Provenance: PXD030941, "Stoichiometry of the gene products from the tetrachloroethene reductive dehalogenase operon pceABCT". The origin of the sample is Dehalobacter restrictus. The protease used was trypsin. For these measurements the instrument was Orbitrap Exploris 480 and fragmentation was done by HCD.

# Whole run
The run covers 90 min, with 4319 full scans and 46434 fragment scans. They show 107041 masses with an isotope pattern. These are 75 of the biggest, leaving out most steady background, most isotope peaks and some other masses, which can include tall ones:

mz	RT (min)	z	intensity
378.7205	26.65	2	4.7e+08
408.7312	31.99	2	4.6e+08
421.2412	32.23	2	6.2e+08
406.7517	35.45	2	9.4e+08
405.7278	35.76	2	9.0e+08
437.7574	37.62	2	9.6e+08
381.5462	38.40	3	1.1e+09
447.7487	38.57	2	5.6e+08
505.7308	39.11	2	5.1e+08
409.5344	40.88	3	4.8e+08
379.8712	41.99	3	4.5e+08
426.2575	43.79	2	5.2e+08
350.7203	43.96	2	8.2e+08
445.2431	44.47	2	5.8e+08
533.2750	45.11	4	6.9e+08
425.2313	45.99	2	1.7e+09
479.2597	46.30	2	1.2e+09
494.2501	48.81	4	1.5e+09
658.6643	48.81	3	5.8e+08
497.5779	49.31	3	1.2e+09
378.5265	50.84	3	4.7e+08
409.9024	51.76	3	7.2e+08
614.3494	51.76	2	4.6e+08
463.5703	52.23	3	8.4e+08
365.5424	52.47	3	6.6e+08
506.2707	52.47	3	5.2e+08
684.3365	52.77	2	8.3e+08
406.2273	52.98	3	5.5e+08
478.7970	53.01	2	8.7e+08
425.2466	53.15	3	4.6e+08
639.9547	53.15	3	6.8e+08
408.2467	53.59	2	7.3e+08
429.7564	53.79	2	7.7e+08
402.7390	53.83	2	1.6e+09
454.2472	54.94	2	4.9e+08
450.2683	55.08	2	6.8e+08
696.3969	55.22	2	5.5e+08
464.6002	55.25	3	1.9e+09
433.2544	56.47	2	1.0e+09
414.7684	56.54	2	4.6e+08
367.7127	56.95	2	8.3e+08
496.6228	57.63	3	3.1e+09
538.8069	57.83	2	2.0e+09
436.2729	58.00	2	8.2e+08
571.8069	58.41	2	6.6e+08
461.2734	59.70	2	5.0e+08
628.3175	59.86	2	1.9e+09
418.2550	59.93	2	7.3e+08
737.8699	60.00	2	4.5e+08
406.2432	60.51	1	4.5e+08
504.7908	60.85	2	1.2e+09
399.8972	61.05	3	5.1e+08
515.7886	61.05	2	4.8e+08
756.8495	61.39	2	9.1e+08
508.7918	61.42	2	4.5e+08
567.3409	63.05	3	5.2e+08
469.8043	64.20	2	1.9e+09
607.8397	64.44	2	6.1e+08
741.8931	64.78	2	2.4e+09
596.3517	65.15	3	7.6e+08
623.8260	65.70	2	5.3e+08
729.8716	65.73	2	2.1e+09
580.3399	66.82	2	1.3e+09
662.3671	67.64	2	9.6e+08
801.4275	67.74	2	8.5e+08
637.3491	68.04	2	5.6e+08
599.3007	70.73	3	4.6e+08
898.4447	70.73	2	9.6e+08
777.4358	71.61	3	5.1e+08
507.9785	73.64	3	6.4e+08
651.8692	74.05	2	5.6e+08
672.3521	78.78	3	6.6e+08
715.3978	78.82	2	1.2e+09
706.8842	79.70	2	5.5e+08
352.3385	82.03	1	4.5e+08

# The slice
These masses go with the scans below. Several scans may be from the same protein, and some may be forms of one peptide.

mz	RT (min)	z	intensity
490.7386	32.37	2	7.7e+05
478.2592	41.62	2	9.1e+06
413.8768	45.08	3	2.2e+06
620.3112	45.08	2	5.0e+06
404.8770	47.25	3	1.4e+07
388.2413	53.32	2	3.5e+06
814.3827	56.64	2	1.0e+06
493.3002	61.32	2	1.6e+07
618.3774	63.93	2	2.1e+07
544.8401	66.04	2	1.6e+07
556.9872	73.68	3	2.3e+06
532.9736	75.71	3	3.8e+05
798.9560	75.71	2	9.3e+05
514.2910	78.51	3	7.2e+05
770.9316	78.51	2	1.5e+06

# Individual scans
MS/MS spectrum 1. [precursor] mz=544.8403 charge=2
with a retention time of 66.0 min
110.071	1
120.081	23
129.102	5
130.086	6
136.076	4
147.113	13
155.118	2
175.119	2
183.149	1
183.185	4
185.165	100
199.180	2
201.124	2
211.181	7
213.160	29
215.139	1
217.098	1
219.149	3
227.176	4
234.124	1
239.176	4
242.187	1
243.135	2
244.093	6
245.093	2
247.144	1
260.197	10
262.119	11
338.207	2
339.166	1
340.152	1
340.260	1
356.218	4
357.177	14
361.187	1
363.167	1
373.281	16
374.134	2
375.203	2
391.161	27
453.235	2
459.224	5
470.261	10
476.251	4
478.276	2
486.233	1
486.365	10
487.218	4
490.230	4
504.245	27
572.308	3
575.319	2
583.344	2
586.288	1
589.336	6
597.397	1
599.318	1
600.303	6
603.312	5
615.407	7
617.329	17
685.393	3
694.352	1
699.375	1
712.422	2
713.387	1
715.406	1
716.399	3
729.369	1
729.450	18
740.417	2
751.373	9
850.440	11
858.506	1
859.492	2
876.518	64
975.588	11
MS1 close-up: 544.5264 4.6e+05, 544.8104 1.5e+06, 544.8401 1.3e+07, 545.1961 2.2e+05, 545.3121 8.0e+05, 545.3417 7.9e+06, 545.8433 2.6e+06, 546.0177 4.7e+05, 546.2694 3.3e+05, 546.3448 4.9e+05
Peak annotations: 120.081 is immonium F, 129.102 is y1-H2O+, 130.086 is y1-NH3+, 147.113 is y1+, 185.165 is a2+, 199.180 is int(IL-CO), 213.160 is b2+, 215.139 is int(EI-CO), 219.149 is int(VF-CO), 227.176 is int(IL), 234.124 is int(FN-CO), 242.187 is y2-H2O+, 243.135 is int(EI), 244.093 is int(NE), 247.144 is int(VF), 260.197 is y2+, 262.119 is int(FN), 338.207 is int(EIL-H2O), 339.166 is int(NEI-H2O), 340.260 is int(ILI), 356.218 is int(EIL), 357.177 is int(NEI), 361.187 is int(VFN), 373.281 is y3+, 391.161 is int(FNE), 470.261 is int(NEIL), 486.365 is y4+, 490.230 is int(VFNE), 504.245 is int(FNEI), 575.319 is a5+, 586.288 is b5-NH3+, 597.397 is y5-H2O+, 603.312 is b5+, 615.407 is y5+, 699.375 is b6-NH3+, 712.422 is y6-NH3+, 716.399 is b6+, 729.450 is y6+, 858.506 is y7-H2O+, 859.492 is y7-NH3+, 876.518 is y7+, 975.588 is y8+
Sequence: IVFNEILIK
Assignment confidence: confident

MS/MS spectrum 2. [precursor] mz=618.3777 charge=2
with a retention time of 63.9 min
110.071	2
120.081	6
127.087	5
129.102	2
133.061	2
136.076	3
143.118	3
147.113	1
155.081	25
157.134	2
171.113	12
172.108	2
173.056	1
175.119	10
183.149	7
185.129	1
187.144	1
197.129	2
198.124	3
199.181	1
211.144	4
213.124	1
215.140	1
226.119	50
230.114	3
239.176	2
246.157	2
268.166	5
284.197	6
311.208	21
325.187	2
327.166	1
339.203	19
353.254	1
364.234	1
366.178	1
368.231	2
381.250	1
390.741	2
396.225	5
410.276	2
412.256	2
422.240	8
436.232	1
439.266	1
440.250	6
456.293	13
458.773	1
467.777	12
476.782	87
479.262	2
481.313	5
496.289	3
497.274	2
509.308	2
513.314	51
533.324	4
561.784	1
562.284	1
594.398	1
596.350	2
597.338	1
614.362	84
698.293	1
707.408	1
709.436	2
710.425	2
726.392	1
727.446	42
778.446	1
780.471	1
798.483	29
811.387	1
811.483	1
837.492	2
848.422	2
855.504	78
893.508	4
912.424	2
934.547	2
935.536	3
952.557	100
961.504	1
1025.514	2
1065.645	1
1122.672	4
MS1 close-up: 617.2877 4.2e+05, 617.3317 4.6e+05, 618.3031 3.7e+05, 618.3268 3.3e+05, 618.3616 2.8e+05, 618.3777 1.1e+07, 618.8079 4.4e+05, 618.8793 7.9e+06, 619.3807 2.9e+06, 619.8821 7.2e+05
Peak annotations: 127.087 is int(PG-CO), 143.118 is a2+, 155.081 is int(PG), 157.134 is int(AL-CO), 171.113 is b2+, 175.119 is y1+, 183.149 is int(LP-CO), 185.129 is int(AL), 187.144 is int(LT-CO), 197.129 is int(LT-H2O), 211.144 is int(LP), 215.140 is int(LT), 226.119 is int(PGA), 246.157 is y2+, 268.166 is int(GLP), 284.197 is b3+, 325.187 is int(GLPG), 339.203 is int(LPGA), 353.254 is a4+, 381.250 is b4+, 390.741 is y8-H2O++, 439.266 is y4-NH3+, 440.250 is int(PGALT), 456.293 is y4+, 467.777 is y10-H2O++, 476.782 is y10++, 481.313 is a6+, 496.289 is y5-NH3+, 497.274 is int(PGALTG), 509.308 is b6+, 513.314 is y5+, 533.324 is y11++, 596.350 is y6-H2O+, 597.338 is y6-NH3+, 614.362 is y6+, 709.436 is y7-H2O+, 710.425 is y7-NH3+, 727.446 is y7+, 798.483 is y8+, 837.492 is y9-H2O+, 855.504 is y9+, 934.547 is y10-H2O+, 935.536 is y10-NH3+, 952.557 is y10+, 1065.645 is y11+, 1122.672 is y12+
Sequence: LGLPGALTGPIAR
Assignment confidence: confident

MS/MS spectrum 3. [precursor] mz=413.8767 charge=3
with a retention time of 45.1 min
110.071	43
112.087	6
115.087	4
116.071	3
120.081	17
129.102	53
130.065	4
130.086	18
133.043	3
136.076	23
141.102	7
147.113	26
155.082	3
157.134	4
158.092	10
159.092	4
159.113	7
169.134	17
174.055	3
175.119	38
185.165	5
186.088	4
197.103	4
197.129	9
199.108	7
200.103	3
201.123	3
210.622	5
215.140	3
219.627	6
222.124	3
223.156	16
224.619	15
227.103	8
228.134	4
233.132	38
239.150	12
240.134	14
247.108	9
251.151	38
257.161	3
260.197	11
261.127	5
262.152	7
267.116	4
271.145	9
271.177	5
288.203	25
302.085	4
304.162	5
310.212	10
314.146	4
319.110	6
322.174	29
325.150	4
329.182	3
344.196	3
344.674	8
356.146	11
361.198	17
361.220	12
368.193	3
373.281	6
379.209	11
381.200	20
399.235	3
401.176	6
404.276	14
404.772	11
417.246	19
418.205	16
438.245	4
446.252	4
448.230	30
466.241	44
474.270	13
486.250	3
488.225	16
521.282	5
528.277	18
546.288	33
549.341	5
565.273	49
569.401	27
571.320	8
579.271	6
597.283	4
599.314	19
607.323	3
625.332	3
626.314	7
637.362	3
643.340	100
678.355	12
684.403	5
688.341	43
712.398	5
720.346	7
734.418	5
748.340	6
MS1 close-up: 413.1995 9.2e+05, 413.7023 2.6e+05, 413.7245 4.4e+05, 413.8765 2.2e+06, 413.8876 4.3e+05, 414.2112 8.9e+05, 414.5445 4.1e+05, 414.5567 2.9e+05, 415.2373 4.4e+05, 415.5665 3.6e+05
Peak annotations: 110.071 is immonium H, 112.087 is immonium R-NH3, 158.092 is y1-NH3+, 175.119 is y1+, 199.108 is int(PE-CO), 223.156 is a2+, 224.619 is b4-H2O++, 227.103 is int(PE), 251.151 is b2+, 271.177 is y2-NH3+, 288.203 is y2+, 322.174 is y5++, 329.182 is int(LQS), 356.146 is int(PEE), 361.198 is b3-H2O+, 368.193 is y9+++, 379.209 is b3+, 399.235 is y3-H2O+, 417.246 is y3+, 438.245 is a4+, 448.230 is b4-H2O+, 466.241 is b4+, 528.277 is y4-H2O+, 546.288 is y4+, 579.271 is b5-H2O+, 597.283 is b5+, 625.332 is y5-H2O+, 626.314 is y5-NH3+, 643.340 is y5+
Sequence: HLQSMPEEIR
Assignment confidence: confident

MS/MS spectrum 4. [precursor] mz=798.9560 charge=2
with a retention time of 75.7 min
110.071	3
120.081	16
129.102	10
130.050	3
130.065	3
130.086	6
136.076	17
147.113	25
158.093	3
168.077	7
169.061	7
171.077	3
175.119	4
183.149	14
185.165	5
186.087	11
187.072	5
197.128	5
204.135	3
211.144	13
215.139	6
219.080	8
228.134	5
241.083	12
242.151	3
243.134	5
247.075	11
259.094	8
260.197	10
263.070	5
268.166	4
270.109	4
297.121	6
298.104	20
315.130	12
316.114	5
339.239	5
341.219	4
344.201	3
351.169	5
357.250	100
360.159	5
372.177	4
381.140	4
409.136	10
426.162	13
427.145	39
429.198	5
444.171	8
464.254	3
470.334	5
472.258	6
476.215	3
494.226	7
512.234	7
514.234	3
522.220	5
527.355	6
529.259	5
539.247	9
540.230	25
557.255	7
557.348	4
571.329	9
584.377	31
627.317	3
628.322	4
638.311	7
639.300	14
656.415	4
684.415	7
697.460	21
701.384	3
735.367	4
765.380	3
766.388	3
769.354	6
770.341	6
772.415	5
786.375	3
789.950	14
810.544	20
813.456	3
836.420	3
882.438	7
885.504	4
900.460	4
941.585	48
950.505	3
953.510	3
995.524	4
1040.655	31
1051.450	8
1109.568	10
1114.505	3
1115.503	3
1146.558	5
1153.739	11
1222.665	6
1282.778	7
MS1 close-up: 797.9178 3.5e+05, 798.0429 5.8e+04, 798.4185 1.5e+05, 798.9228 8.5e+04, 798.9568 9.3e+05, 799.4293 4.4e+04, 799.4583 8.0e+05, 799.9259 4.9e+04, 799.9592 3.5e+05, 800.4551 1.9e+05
Peak annotations: 129.102 is y1-H2O+, 130.086 is y1-NH3+, 147.113 is y1+, 158.093 is a2+, 168.077 is b2-H2O+, 169.061 is b2-NH3+, 183.149 is int(IP-CO), 186.087 is b2+, 187.072 is int(GE), 211.144 is int(IP), 215.139 is int(EL-CO), 228.134 is int(LGG), 241.083 is int(EE-H2O), 243.134 is int(EL), 259.094 is int(EE), 260.197 is y2+, 268.166 is int(GIP), 297.121 is b3-H2O+, 298.104 is b3-NH3+, 315.130 is b3+, 316.114 is int(GEE), 339.239 is y3-H2O+, 341.219 is int(LLGG), 344.201 is int(LVM), 357.250 is y3+, 372.177 is int(EEL), 426.162 is b4-H2O+, 427.145 is b4-NH3+, 429.198 is int(GEEL), 444.171 is b4+, 470.334 is y4+, 527.355 is y5+, 529.259 is a5+, 539.247 is b5-H2O+, 540.230 is b5-NH3+, 557.255 is b5+, 584.377 is y6+, 638.311 is b6-H2O+, 639.300 is b6-NH3+, 697.460 is y7+, 769.354 is b7-H2O+, 770.341 is b7-NH3+, 789.950 is precursor-H2O++, 810.544 is y8+, 882.438 is b8-H2O+, 941.585 is y9+, 995.524 is b9-H2O+, 1040.655 is y10+, 1109.568 is b11-H2O+, 1153.739 is y11+, 1282.778 is y12+
Sequence: QGEELVMLLGGIPLK
Assignment confidence: confident
Probably mixed in: DMIATLLATEALM[Oxidation]GK, 2+, precursor 797.42. Ions: 204.135 is y2+, 247.075 is b2+, 351.169 is y3+, 360.159 is b3+, 464.254 is y4+, 765.380 is y7+, 836.420 is y8+

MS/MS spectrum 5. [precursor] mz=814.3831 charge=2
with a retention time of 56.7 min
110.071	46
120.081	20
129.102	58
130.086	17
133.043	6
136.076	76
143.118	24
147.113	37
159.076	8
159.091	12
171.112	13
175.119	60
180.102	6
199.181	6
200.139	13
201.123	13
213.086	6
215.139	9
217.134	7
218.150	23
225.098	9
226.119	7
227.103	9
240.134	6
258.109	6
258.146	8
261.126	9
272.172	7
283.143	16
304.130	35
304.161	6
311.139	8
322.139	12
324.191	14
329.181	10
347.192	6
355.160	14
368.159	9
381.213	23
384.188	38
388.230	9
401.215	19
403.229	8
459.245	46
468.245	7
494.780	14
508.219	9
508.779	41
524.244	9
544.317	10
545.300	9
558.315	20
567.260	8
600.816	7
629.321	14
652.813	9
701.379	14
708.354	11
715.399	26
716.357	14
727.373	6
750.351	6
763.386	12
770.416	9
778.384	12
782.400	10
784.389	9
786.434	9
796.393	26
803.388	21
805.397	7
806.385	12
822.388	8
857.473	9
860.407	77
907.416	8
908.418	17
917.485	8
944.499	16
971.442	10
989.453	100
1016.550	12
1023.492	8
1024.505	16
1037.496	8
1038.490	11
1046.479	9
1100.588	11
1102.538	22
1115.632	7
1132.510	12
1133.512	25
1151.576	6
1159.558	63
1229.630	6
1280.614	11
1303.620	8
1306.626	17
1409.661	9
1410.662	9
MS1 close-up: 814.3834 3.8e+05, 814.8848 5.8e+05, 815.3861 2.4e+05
Peak annotations: 120.081 is immonium F, 136.076 is immonium Y, 159.076 is b2+, 175.119 is y1+, 304.130 is b3-H2O+, 304.161 is y2+, 322.139 is b3+, 368.159 is int(YFG), 403.229 is y3+, 508.219 is b5-H2O+, 629.321 is y5+, 716.357 is y6+, 750.351 is b7-H2O+, 803.388 is y7+, 860.407 is y8+, 971.442 is y9-H2O+, 989.453 is y9+, 1102.538 is y10+, 1159.558 is y11+, 1306.626 is y12+
Sequence: GTYFGIEGSSPEVER
Assignment confidence: confident

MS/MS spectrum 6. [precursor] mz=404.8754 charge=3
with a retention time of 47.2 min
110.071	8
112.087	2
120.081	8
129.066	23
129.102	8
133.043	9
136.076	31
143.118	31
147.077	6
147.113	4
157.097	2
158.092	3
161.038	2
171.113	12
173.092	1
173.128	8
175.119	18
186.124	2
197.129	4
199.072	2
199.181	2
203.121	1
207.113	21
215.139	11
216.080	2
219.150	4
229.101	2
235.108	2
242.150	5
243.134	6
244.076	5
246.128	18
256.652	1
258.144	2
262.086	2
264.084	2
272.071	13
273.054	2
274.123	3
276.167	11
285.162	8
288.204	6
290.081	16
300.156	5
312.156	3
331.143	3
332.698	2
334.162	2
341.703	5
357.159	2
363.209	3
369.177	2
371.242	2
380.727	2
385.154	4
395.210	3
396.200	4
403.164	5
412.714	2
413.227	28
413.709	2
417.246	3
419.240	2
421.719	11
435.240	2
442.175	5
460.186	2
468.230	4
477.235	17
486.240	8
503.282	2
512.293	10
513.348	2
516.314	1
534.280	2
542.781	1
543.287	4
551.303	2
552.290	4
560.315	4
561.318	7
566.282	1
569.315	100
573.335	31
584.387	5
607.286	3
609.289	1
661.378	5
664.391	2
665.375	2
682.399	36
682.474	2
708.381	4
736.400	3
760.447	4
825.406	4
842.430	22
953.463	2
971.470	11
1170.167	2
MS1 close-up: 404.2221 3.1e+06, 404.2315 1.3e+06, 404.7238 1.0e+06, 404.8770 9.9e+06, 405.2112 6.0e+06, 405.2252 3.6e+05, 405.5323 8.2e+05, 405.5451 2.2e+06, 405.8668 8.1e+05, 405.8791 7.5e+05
Peak annotations: 110.071 is immonium H, 112.087 is immonium R-NH3, 129.066 is b2+, 129.102 is int(GV-CO), 133.043 is immonium C(cam), 143.118 is int(GL-CO), 157.097 is int(GV), 158.092 is y1-NH3+, 171.113 is int(GL), 175.119 is y1+, 215.139 is int(LE-CO), 242.150 is b3+, 243.134 is int(LE), 246.128 is int(C[Carbamidomethyl]I-CO), 256.652 is y4++, 262.086 is int(EC[Carbamidomethyl]-CO), 272.071 is int(EC[Carbamidomethyl]-H2O), 274.123 is int(C[Carbamidomethyl]I), 276.167 is y2+, 285.162 is y5++, 290.081 is int(EC[Carbamidomethyl]), 300.156 is int(GLE), 331.143 is int(C[Carbamidomethyl]IG), 332.698 is y6-H2O++, 341.703 is y6++, 385.154 is int(LEC[Carbamidomethyl]-H2O), 395.210 is y3-H2O+, 396.200 is y3-NH3+, 403.164 is int(LEC[Carbamidomethyl]), 412.714 is y7-H2O++, 413.227 is y3+, 421.719 is y7++, 460.186 is int(GLEC[Carbamidomethyl]), 477.235 is y8-H2O++, 486.240 is y8++, 512.293 is y4+, 542.781 is y9++, 551.303 is y5-H2O+, 552.290 is y5-NH3+, 569.315 is y5+, 664.391 is y6-H2O+, 665.375 is y6-NH3+, 682.399 is y6+, 825.406 is y7-NH3+, 842.430 is y7+, 953.463 is y8-H2O+, 971.470 is y8+
Sequence: AGLEC[Carbamidomethyl]IGVHTR
Assignment confidence: confident
Probably mixed in: AYGVEIR, 2+, precursor 404.22. Ions: 235.108 is b2+, 288.204 is y2+, 417.246 is y3+, 516.314 is y4+, 573.335 is y5+, 736.400 is y6+

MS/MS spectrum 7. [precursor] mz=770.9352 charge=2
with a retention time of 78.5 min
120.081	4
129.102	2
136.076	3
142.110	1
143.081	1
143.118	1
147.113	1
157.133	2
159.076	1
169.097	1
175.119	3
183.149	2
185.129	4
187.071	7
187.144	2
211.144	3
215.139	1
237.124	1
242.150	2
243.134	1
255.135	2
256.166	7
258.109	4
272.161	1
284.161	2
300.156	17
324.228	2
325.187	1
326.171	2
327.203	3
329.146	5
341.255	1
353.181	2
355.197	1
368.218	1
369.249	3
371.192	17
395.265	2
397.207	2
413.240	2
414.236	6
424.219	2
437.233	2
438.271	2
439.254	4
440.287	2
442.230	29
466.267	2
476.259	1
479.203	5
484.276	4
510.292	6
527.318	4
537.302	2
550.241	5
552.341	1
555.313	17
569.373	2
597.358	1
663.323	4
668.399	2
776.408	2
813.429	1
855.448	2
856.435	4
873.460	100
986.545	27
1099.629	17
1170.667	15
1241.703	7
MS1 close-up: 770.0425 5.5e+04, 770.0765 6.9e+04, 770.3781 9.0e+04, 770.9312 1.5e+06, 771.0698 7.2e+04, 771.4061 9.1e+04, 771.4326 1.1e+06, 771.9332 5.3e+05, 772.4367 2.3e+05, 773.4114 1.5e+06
Peak annotations: 143.081 is int(AA), 157.133 is int(AL-CO), 159.076 is a2+, 175.119 is y1+, 183.149 is int(LP-CO), 185.129 is int(AL), 187.071 is b2+, 211.144 is int(LP), 242.150 is int(LAG), 256.166 is int(ALA), 272.161 is a3+, 300.156 is b3+, 324.228 is int(LLP), 327.203 is int(ALAA), 353.181 is b4-H2O+, 369.249 is int(LAAL), 371.192 is b4+, 395.265 is int(ALLP), 414.236 is a5+, 424.219 is b5-H2O+, 437.233 is y8++, 442.230 is b5+, 479.203 is y4+, 527.318 is a6+, 537.302 is b6-H2O+, 550.241 is y5+, 555.313 is b6+, 663.323 is y6+, 668.399 is b7+, 776.408 is y7+, 855.448 is y8-H2O+, 856.435 is y8-NH3+, 873.460 is y8+, 986.545 is y9+, 1099.629 is y10+, 1170.667 is y11+, 1241.703 is y12+
Sequence: DALAALLPLLAGSC[Carbamidomethyl]R
Assignment confidence: fairly confident

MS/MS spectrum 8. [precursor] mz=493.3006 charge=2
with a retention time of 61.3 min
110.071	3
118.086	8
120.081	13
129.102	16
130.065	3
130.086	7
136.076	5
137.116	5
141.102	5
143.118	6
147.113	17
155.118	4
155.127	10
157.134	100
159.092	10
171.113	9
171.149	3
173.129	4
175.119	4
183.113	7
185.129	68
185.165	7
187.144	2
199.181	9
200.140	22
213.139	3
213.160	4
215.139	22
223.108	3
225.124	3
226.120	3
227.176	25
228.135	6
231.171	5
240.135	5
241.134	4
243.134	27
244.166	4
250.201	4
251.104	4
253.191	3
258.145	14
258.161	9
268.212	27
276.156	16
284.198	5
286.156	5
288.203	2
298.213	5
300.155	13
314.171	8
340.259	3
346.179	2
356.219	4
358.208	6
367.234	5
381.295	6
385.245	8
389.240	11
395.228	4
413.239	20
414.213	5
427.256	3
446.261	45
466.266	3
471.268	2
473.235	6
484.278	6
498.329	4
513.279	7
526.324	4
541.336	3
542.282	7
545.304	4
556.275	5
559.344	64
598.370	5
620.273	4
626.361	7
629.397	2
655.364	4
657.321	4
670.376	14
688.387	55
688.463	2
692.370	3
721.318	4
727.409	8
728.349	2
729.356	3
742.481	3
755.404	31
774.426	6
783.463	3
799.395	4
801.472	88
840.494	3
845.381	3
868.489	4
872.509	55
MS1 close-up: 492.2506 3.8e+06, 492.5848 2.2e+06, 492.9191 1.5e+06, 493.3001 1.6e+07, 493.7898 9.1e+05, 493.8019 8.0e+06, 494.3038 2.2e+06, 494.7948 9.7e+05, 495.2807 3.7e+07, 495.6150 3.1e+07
Peak annotations: 129.102 is y1-H2O+, 130.086 is y1-NH3+, 143.118 is int(LG-CO), 147.113 is y1+, 157.134 is a2+, 171.113 is int(LG), 185.129 is b2+, 258.145 is y2-H2O+, 276.156 is y2+, 284.198 is int(LGL), 298.213 is b3+, 300.155 is int(ELG), 314.171 is int(ALE), 389.240 is y3+, 413.239 is int(LELG), 427.256 is b4+, 446.261 is y4+, 541.336 is y5-H2O+, 559.344 is y5+, 670.376 is y6-H2O+, 688.387 is y6+, 783.463 is y7-H2O+, 801.472 is y7+, 872.509 is y8+
Sequence: LALELGLEK
Assignment confidence: confident
Probably mixed in: LELLGNVVK, 2+, precursor 492.81. Ions: 243.134 is b2+, 356.219 is b3+, 526.324 is b5+, 629.397 is y6+, 742.481 is y7+

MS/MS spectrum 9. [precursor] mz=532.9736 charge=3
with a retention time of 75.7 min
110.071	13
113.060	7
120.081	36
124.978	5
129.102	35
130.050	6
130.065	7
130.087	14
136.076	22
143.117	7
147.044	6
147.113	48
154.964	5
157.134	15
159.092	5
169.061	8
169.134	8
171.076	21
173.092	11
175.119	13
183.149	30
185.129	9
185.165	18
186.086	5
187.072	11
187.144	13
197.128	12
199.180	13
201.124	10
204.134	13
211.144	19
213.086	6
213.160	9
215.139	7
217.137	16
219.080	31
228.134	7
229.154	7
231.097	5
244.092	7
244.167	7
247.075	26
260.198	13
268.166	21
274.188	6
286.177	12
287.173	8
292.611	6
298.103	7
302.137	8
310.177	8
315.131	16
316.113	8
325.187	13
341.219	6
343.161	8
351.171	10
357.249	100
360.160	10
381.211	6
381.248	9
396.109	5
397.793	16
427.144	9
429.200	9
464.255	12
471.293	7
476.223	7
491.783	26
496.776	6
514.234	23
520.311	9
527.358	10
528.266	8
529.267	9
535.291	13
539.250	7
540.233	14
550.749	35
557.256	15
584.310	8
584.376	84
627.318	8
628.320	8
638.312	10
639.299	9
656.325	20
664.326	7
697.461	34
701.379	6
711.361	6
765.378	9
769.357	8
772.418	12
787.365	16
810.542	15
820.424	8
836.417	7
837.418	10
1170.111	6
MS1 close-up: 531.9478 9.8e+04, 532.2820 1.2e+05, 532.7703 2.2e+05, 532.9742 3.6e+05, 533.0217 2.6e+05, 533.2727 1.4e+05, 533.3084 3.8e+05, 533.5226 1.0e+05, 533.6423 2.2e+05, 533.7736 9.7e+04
The same neutral mass as scan 4, at another charge and at about the same time. Recurring here: scan 4's b5+, y1+, y2+, y3+, y5+, y6+, y7+ and y8+.
Peak annotations: 129.102 is y1-H2O+, 130.087 is y1-NH3+, 147.113 is y1+, 169.061 is b2-NH3+, 186.086 is b2+, 228.134 is int(LGG), 260.198 is y2+, 268.166 is int(GIP), 298.103 is b3-NH3+, 315.131 is b3+, 316.113 is int(GEE), 325.187 is int(GGIP), 341.219 is int(LLGG), 357.249 is y3+, 381.248 is int(GIPL), 427.144 is b4-NH3+, 429.200 is int(GEEL), 471.293 is y9++, 527.358 is y5+, 539.250 is b5-H2O+, 540.233 is b5-NH3+, 557.256 is b5+, 584.376 is y6+, 638.312 is b6-H2O+, 639.299 is b6-NH3+, 656.325 is b6+, 697.461 is y7+, 769.357 is b7-H2O+, 787.365 is b7+, 810.542 is y8+
Sequence: QGEELVMLLGGIPLK
Assignment confidence: confident
Probably mixed in: DMIATLLATEALM[Oxidation]GK, 3+, precursor 531.95. Ions: 204.134 is y2+, 247.075 is b2+, 351.171 is y3+, 360.160 is b3+, 464.255 is y4+, 535.291 is y5+, 765.378 is y7+, 836.417 is y8+

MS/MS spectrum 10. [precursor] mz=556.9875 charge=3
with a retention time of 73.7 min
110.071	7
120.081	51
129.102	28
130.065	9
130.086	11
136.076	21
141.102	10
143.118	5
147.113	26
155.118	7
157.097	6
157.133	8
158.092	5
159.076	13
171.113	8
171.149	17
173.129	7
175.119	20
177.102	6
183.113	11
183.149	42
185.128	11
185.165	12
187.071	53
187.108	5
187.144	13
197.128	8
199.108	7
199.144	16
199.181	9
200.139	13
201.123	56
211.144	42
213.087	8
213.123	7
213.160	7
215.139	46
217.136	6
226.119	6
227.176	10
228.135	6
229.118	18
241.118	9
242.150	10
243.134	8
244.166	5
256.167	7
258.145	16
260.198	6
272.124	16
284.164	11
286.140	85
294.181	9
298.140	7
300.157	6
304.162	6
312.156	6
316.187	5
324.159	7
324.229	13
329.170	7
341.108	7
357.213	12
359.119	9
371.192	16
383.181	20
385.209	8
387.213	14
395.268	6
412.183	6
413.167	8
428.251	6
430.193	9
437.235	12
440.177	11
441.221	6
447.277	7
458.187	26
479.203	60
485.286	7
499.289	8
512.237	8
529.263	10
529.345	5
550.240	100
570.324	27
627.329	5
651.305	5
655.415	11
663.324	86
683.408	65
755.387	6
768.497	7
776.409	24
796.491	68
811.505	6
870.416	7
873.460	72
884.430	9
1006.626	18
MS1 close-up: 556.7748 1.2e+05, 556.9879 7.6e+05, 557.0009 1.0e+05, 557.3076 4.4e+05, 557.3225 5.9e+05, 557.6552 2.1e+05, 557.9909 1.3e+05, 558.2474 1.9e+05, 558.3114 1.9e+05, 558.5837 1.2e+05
Against scan 7, this peptide measures about 128.08 Da heavier. The peaks in common include scan 7's y1+, y4+, y5+, y6+, y7+, y8+ and y8++. Moved by the same mass: scan 7's b3+ to 428.251 (b4+ here), b4+ to 499.289 (b5+ here), b5+ to 570.324 (b6+ here), b6+ to 683.408 (b7+ here), b7+ to 796.491 (b8+ here).
Peak annotations: 158.092 is y1-NH3+, 175.119 is y1+, 226.119 is b2-H2O+, 242.150 is int(LAG), 256.167 is int(ALA), 298.140 is b3-NH3+, 300.157 is int(DAL), 324.229 is int(LLP), 371.192 is int(DALA), 395.268 is int(ALLP), 428.251 is b4+, 437.235 is y8++, 447.277 is b9++, 479.203 is y4+, 499.289 is b5+, 550.240 is y5+, 570.324 is b6+, 655.415 is a7+, 663.324 is y6+, 683.408 is b7+, 768.497 is a8+, 776.409 is y7+, 796.491 is b8+, 873.460 is y8+, 1006.626 is b10+
Sequence: KDALAALLPLLAGSC[Carbamidomethyl]R
Assignment confidence: confident

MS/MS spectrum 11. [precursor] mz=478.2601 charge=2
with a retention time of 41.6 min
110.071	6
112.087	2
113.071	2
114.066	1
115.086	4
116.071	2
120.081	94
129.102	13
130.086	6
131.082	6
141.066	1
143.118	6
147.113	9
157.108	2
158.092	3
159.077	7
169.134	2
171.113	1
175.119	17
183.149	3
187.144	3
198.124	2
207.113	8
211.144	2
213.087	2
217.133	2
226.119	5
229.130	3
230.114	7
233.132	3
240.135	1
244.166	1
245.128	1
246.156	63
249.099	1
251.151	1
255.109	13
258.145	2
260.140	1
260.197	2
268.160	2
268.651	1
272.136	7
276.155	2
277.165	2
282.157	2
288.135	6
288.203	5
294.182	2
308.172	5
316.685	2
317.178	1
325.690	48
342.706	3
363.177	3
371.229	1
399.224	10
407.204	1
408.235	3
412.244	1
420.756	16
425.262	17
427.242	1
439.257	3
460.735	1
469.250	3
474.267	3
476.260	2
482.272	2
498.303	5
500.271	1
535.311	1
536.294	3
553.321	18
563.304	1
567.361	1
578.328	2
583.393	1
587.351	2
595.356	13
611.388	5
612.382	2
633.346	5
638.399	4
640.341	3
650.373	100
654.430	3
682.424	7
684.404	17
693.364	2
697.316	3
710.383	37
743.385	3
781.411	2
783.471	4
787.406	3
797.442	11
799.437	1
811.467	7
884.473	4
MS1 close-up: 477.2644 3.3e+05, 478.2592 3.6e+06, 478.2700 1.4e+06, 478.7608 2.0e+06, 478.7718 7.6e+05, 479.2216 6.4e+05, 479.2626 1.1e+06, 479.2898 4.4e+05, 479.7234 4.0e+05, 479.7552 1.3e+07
Peak annotations: nothing assigned
Sequence: no confident match

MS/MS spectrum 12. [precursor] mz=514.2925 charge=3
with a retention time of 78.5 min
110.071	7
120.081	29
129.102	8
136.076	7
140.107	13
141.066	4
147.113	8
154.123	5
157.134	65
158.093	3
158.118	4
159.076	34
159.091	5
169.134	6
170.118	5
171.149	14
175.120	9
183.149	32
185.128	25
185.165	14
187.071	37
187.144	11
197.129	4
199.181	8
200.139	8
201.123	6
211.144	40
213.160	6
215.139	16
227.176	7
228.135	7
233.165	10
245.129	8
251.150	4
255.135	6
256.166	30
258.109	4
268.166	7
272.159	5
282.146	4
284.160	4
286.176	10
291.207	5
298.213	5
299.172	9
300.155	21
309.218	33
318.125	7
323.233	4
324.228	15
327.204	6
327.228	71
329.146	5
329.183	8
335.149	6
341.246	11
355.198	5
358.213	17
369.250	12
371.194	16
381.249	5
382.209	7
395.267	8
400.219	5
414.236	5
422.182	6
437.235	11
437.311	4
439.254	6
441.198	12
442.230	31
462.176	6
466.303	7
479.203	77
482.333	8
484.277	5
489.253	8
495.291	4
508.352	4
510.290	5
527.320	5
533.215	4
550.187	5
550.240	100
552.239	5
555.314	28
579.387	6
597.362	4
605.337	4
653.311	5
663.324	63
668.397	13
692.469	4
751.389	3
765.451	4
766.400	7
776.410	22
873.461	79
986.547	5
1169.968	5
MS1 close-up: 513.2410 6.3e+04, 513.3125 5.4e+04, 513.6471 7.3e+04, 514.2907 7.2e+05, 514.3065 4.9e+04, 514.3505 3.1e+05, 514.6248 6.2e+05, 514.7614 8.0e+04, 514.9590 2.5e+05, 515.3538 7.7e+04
The same neutral mass as scan 7, in a different charge state and at about the same time. The peaks in common include scan 7's y1+, y4+, y5+, y6+, y7+, y8+, y8++ and y9+.
Peak annotations: 157.134 is int(AL-CO), 158.093 is y1-NH3+, 159.076 is a2+, 175.120 is y1+, 183.149 is int(LP-CO), 185.128 is int(AL), 187.071 is b2+, 199.181 is int(LL-CO), 211.144 is int(LP), 227.176 is int(LL), 256.166 is int(ALA), 272.159 is a3+, 282.146 is b3-H2O+, 298.213 is int(ALL), 300.155 is b3+, 318.125 is y2-NH3+, 324.228 is int(LLP), 327.204 is int(ALAA), 329.183 is int(LAGS), 335.149 is y2+, 369.250 is int(LAAL), 371.194 is b4+, 395.267 is int(ALLP), 414.236 is a5+, 422.182 is y3+, 437.235 is y8++, 437.311 is int(LLPL), 442.230 is b5+, 462.176 is y4-NH3+, 479.203 is y4+, 527.320 is a6+, 533.215 is y5-NH3+, 550.240 is y5+, 555.314 is b6+, 663.324 is y6+, 668.397 is b7+, 765.451 is b8+, 776.410 is y7+, 873.461 is y8+, 986.547 is y9+
Sequence: DALAALLPLLAGSC[Carbamidomethyl]R
Assignment confidence: fairly confident

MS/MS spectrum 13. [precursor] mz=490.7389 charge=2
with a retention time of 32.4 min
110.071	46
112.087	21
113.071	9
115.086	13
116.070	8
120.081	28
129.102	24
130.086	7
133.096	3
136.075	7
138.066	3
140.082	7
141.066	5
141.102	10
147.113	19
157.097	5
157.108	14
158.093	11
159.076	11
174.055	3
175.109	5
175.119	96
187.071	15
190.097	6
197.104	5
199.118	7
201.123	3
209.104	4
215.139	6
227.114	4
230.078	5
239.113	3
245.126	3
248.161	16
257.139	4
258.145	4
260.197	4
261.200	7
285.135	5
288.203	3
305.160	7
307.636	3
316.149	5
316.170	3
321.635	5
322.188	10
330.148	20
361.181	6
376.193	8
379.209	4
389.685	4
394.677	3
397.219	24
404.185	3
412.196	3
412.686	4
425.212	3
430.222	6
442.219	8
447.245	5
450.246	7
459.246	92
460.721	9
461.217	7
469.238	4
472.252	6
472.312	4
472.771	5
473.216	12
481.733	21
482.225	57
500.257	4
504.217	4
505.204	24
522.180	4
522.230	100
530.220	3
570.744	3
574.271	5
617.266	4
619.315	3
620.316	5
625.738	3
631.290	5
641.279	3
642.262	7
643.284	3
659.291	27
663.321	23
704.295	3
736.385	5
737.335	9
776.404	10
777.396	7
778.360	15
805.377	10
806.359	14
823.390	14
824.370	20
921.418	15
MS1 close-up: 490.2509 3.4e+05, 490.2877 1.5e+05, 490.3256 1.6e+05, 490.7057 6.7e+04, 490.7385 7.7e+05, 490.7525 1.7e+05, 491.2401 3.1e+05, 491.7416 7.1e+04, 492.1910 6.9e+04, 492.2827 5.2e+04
Peak annotations: 110.071 is immonium H, 112.087 is immonium R-NH3, 120.081 is immonium F, 136.075 is immonium Y, 157.108 is y1-H2O+, 158.093 is y1-NH3+, 175.119 is y1+, 227.114 is b2-NH3+, 257.139 is int(HF-CO), 285.135 is int(HF), 305.160 is y2-NH3+, 321.635 is b5-NH3++, 322.188 is y2+, 330.148 is b5++, 379.209 is a3+, 394.677 is b6-H2O++, 412.686 is y6++, 442.219 is y3-NH3+, 459.246 is y3+, 481.733 is precursor-H2O++, 482.225 is precursor-NH3++, 504.217 is b4-H2O+, 505.204 is b4-NH3+, 522.230 is b4+, 574.271 is y4+, 631.290 is a5+, 641.279 is b5-H2O+, 642.262 is b5-NH3+, 659.291 is b5+, 737.335 is y5+, 778.360 is a6+, 806.359 is b6+, 824.370 is y6+
Sequence: RSYDHFR
Assignment confidence: confident

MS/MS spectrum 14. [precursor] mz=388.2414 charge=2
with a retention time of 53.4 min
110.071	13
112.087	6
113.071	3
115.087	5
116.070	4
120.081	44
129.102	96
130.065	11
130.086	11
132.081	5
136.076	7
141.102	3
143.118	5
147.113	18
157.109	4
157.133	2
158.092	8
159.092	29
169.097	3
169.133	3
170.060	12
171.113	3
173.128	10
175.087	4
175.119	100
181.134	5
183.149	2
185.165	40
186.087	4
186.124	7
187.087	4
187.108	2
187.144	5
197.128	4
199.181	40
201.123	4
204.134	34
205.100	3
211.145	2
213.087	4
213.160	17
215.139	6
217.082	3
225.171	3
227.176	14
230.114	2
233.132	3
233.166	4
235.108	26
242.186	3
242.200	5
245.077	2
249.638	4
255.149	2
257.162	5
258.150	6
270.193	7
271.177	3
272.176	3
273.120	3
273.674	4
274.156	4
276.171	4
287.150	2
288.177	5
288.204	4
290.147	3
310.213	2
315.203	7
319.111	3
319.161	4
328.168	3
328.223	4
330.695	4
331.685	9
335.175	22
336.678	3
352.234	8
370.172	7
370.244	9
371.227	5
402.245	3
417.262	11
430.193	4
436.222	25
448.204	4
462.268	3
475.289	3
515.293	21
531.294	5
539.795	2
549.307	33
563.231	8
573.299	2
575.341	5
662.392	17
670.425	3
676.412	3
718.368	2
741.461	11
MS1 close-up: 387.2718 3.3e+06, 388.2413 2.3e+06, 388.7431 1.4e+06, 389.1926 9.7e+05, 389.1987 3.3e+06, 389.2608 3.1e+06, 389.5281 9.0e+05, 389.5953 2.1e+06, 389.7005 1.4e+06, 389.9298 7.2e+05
Peak annotations: 129.102 is y1-H2O+, 130.086 is y1-NH3+, 147.113 is y1+, 186.124 is y2-H2O+, 187.108 is y2-NH3+, 199.181 is a2+, 204.134 is y2+, 227.176 is b2+, 310.213 is int(LIT-H2O), 328.223 is int(LIT), 335.175 is y3+, 436.222 is y4+, 531.294 is y5-H2O+, 549.307 is y5+, 662.392 is y6+
Sequence: ILITMGK
Assignment confidence: fairly confident

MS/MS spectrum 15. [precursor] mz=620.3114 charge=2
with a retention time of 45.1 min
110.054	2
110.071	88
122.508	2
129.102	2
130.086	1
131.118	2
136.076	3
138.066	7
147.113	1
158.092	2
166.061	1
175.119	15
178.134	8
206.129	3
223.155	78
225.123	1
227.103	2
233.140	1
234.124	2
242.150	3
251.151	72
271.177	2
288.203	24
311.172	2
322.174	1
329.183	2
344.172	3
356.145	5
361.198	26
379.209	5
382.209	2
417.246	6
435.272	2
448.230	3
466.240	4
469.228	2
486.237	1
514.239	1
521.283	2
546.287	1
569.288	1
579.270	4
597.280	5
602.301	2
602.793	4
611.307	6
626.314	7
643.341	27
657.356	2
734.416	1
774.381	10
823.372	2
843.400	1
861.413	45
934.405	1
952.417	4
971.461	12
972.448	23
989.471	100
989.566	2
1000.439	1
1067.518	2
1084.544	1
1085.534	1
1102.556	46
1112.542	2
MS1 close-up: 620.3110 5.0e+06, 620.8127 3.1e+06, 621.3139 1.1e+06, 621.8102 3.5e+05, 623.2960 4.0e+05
Same neutral mass as scan 3, in a different charge state and at about the same time. Shared peaks include scan 3's b4+, b5+, y1+, y2+, y3+, y4+, y5+ and y5++.
Peak annotations: 110.071 is immonium H, 158.092 is y1-NH3+, 175.119 is y1+, 223.155 is a2+, 227.103 is int(PE), 233.140 is b2-H2O+, 242.150 is int(LQ), 251.151 is b2+, 271.177 is y2-NH3+, 288.203 is y2+, 311.172 is int(LQS-H2O), 322.174 is y5++, 329.183 is int(LQS), 356.145 is int(PEE), 361.198 is b3-H2O+, 379.209 is b3+, 417.246 is y3+, 448.230 is b4-H2O+, 466.240 is b4+, 469.228 is int(PEEI), 486.237 is y8-H2O++, 546.287 is y4+, 569.288 is a5+, 579.270 is b5-H2O+, 597.280 is b5+, 611.307 is precursor-H2O++, 626.314 is y5-NH3+, 643.341 is y5+, 774.381 is y6+, 823.372 is b7+, 843.400 is y7-H2O+, 861.413 is y7+, 934.405 is b8-H2O+, 952.417 is b8+, 971.461 is y8-H2O+, 972.448 is y8-NH3+, 989.471 is y8+, 1084.544 is y9-H2O+, 1085.534 is y9-NH3+, 1102.556 is y9+
Sequence: HLQSMPEEIR
Assignment confidence: confident

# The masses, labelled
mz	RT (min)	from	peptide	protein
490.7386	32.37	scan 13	RSYDHFR	DUF2520 domain-containing protein (A0A857DEV6)
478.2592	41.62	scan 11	unknown	-
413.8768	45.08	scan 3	HLQSMPEEIR	DUF2520 domain-containing protein (A0A857DEV6)
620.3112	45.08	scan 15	HLQSMPEEIR	DUF2520 domain-containing protein (A0A857DEV6)
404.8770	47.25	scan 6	AGLEC[Carbamidomethyl]IGVHTR	DUF2520 domain-containing protein (A0A857DEV6)
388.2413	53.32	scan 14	ILITMGK	Uncharacterized protein (A0A857DKC4)
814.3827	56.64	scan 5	GTYFGIEGSSPEVER	DUF2520 domain-containing protein (A0A857DEV6)
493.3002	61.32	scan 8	LALELGLEK	DUF2520 domain-containing protein (A0A857DEV6)
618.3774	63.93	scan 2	LGLPGALTGPIAR	DUF2520 domain-containing protein (A0A857DEV6)
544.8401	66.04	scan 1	IVFNEILIK	Uncharacterized protein (A0A857DKC4)
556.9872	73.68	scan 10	KDALAALLPLLAGSC[Carbamidomethyl]R	DUF2520 domain-containing protein (A0A857DEV6)
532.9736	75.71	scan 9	QGEELVMLLGGIPLK	DUF2520 domain-containing protein (A0A857DEV6)
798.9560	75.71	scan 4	QGEELVMLLGGIPLK	DUF2520 domain-containing protein (A0A857DEV6)
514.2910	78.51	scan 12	DALAALLPLLAGSC[Carbamidomethyl]R	DUF2520 domain-containing protein (A0A857DEV6)
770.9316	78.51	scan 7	DALAALLPLLAGSC[Carbamidomethyl]R	DUF2520 domain-containing protein (A0A857DEV6)

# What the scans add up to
- Scans 1 and 14: 2 peptides of Uncharacterized protein (GQ588_09415, A0A857DKC4). These scans cover residues 97-105 and 126-132 of its 136 residues.
- Scans 2, 3, 4, 5, 6, 7, 8, 9, 10, 12, 13 and 15: 9 peptides of DUF2520 domain-containing protein (GQ588_01260, A0A857DEV6). These scans cover residues 27-37, 40-46, 137-166, 205-220, 225-237, 246-255 and 264-272 of its 301 residues.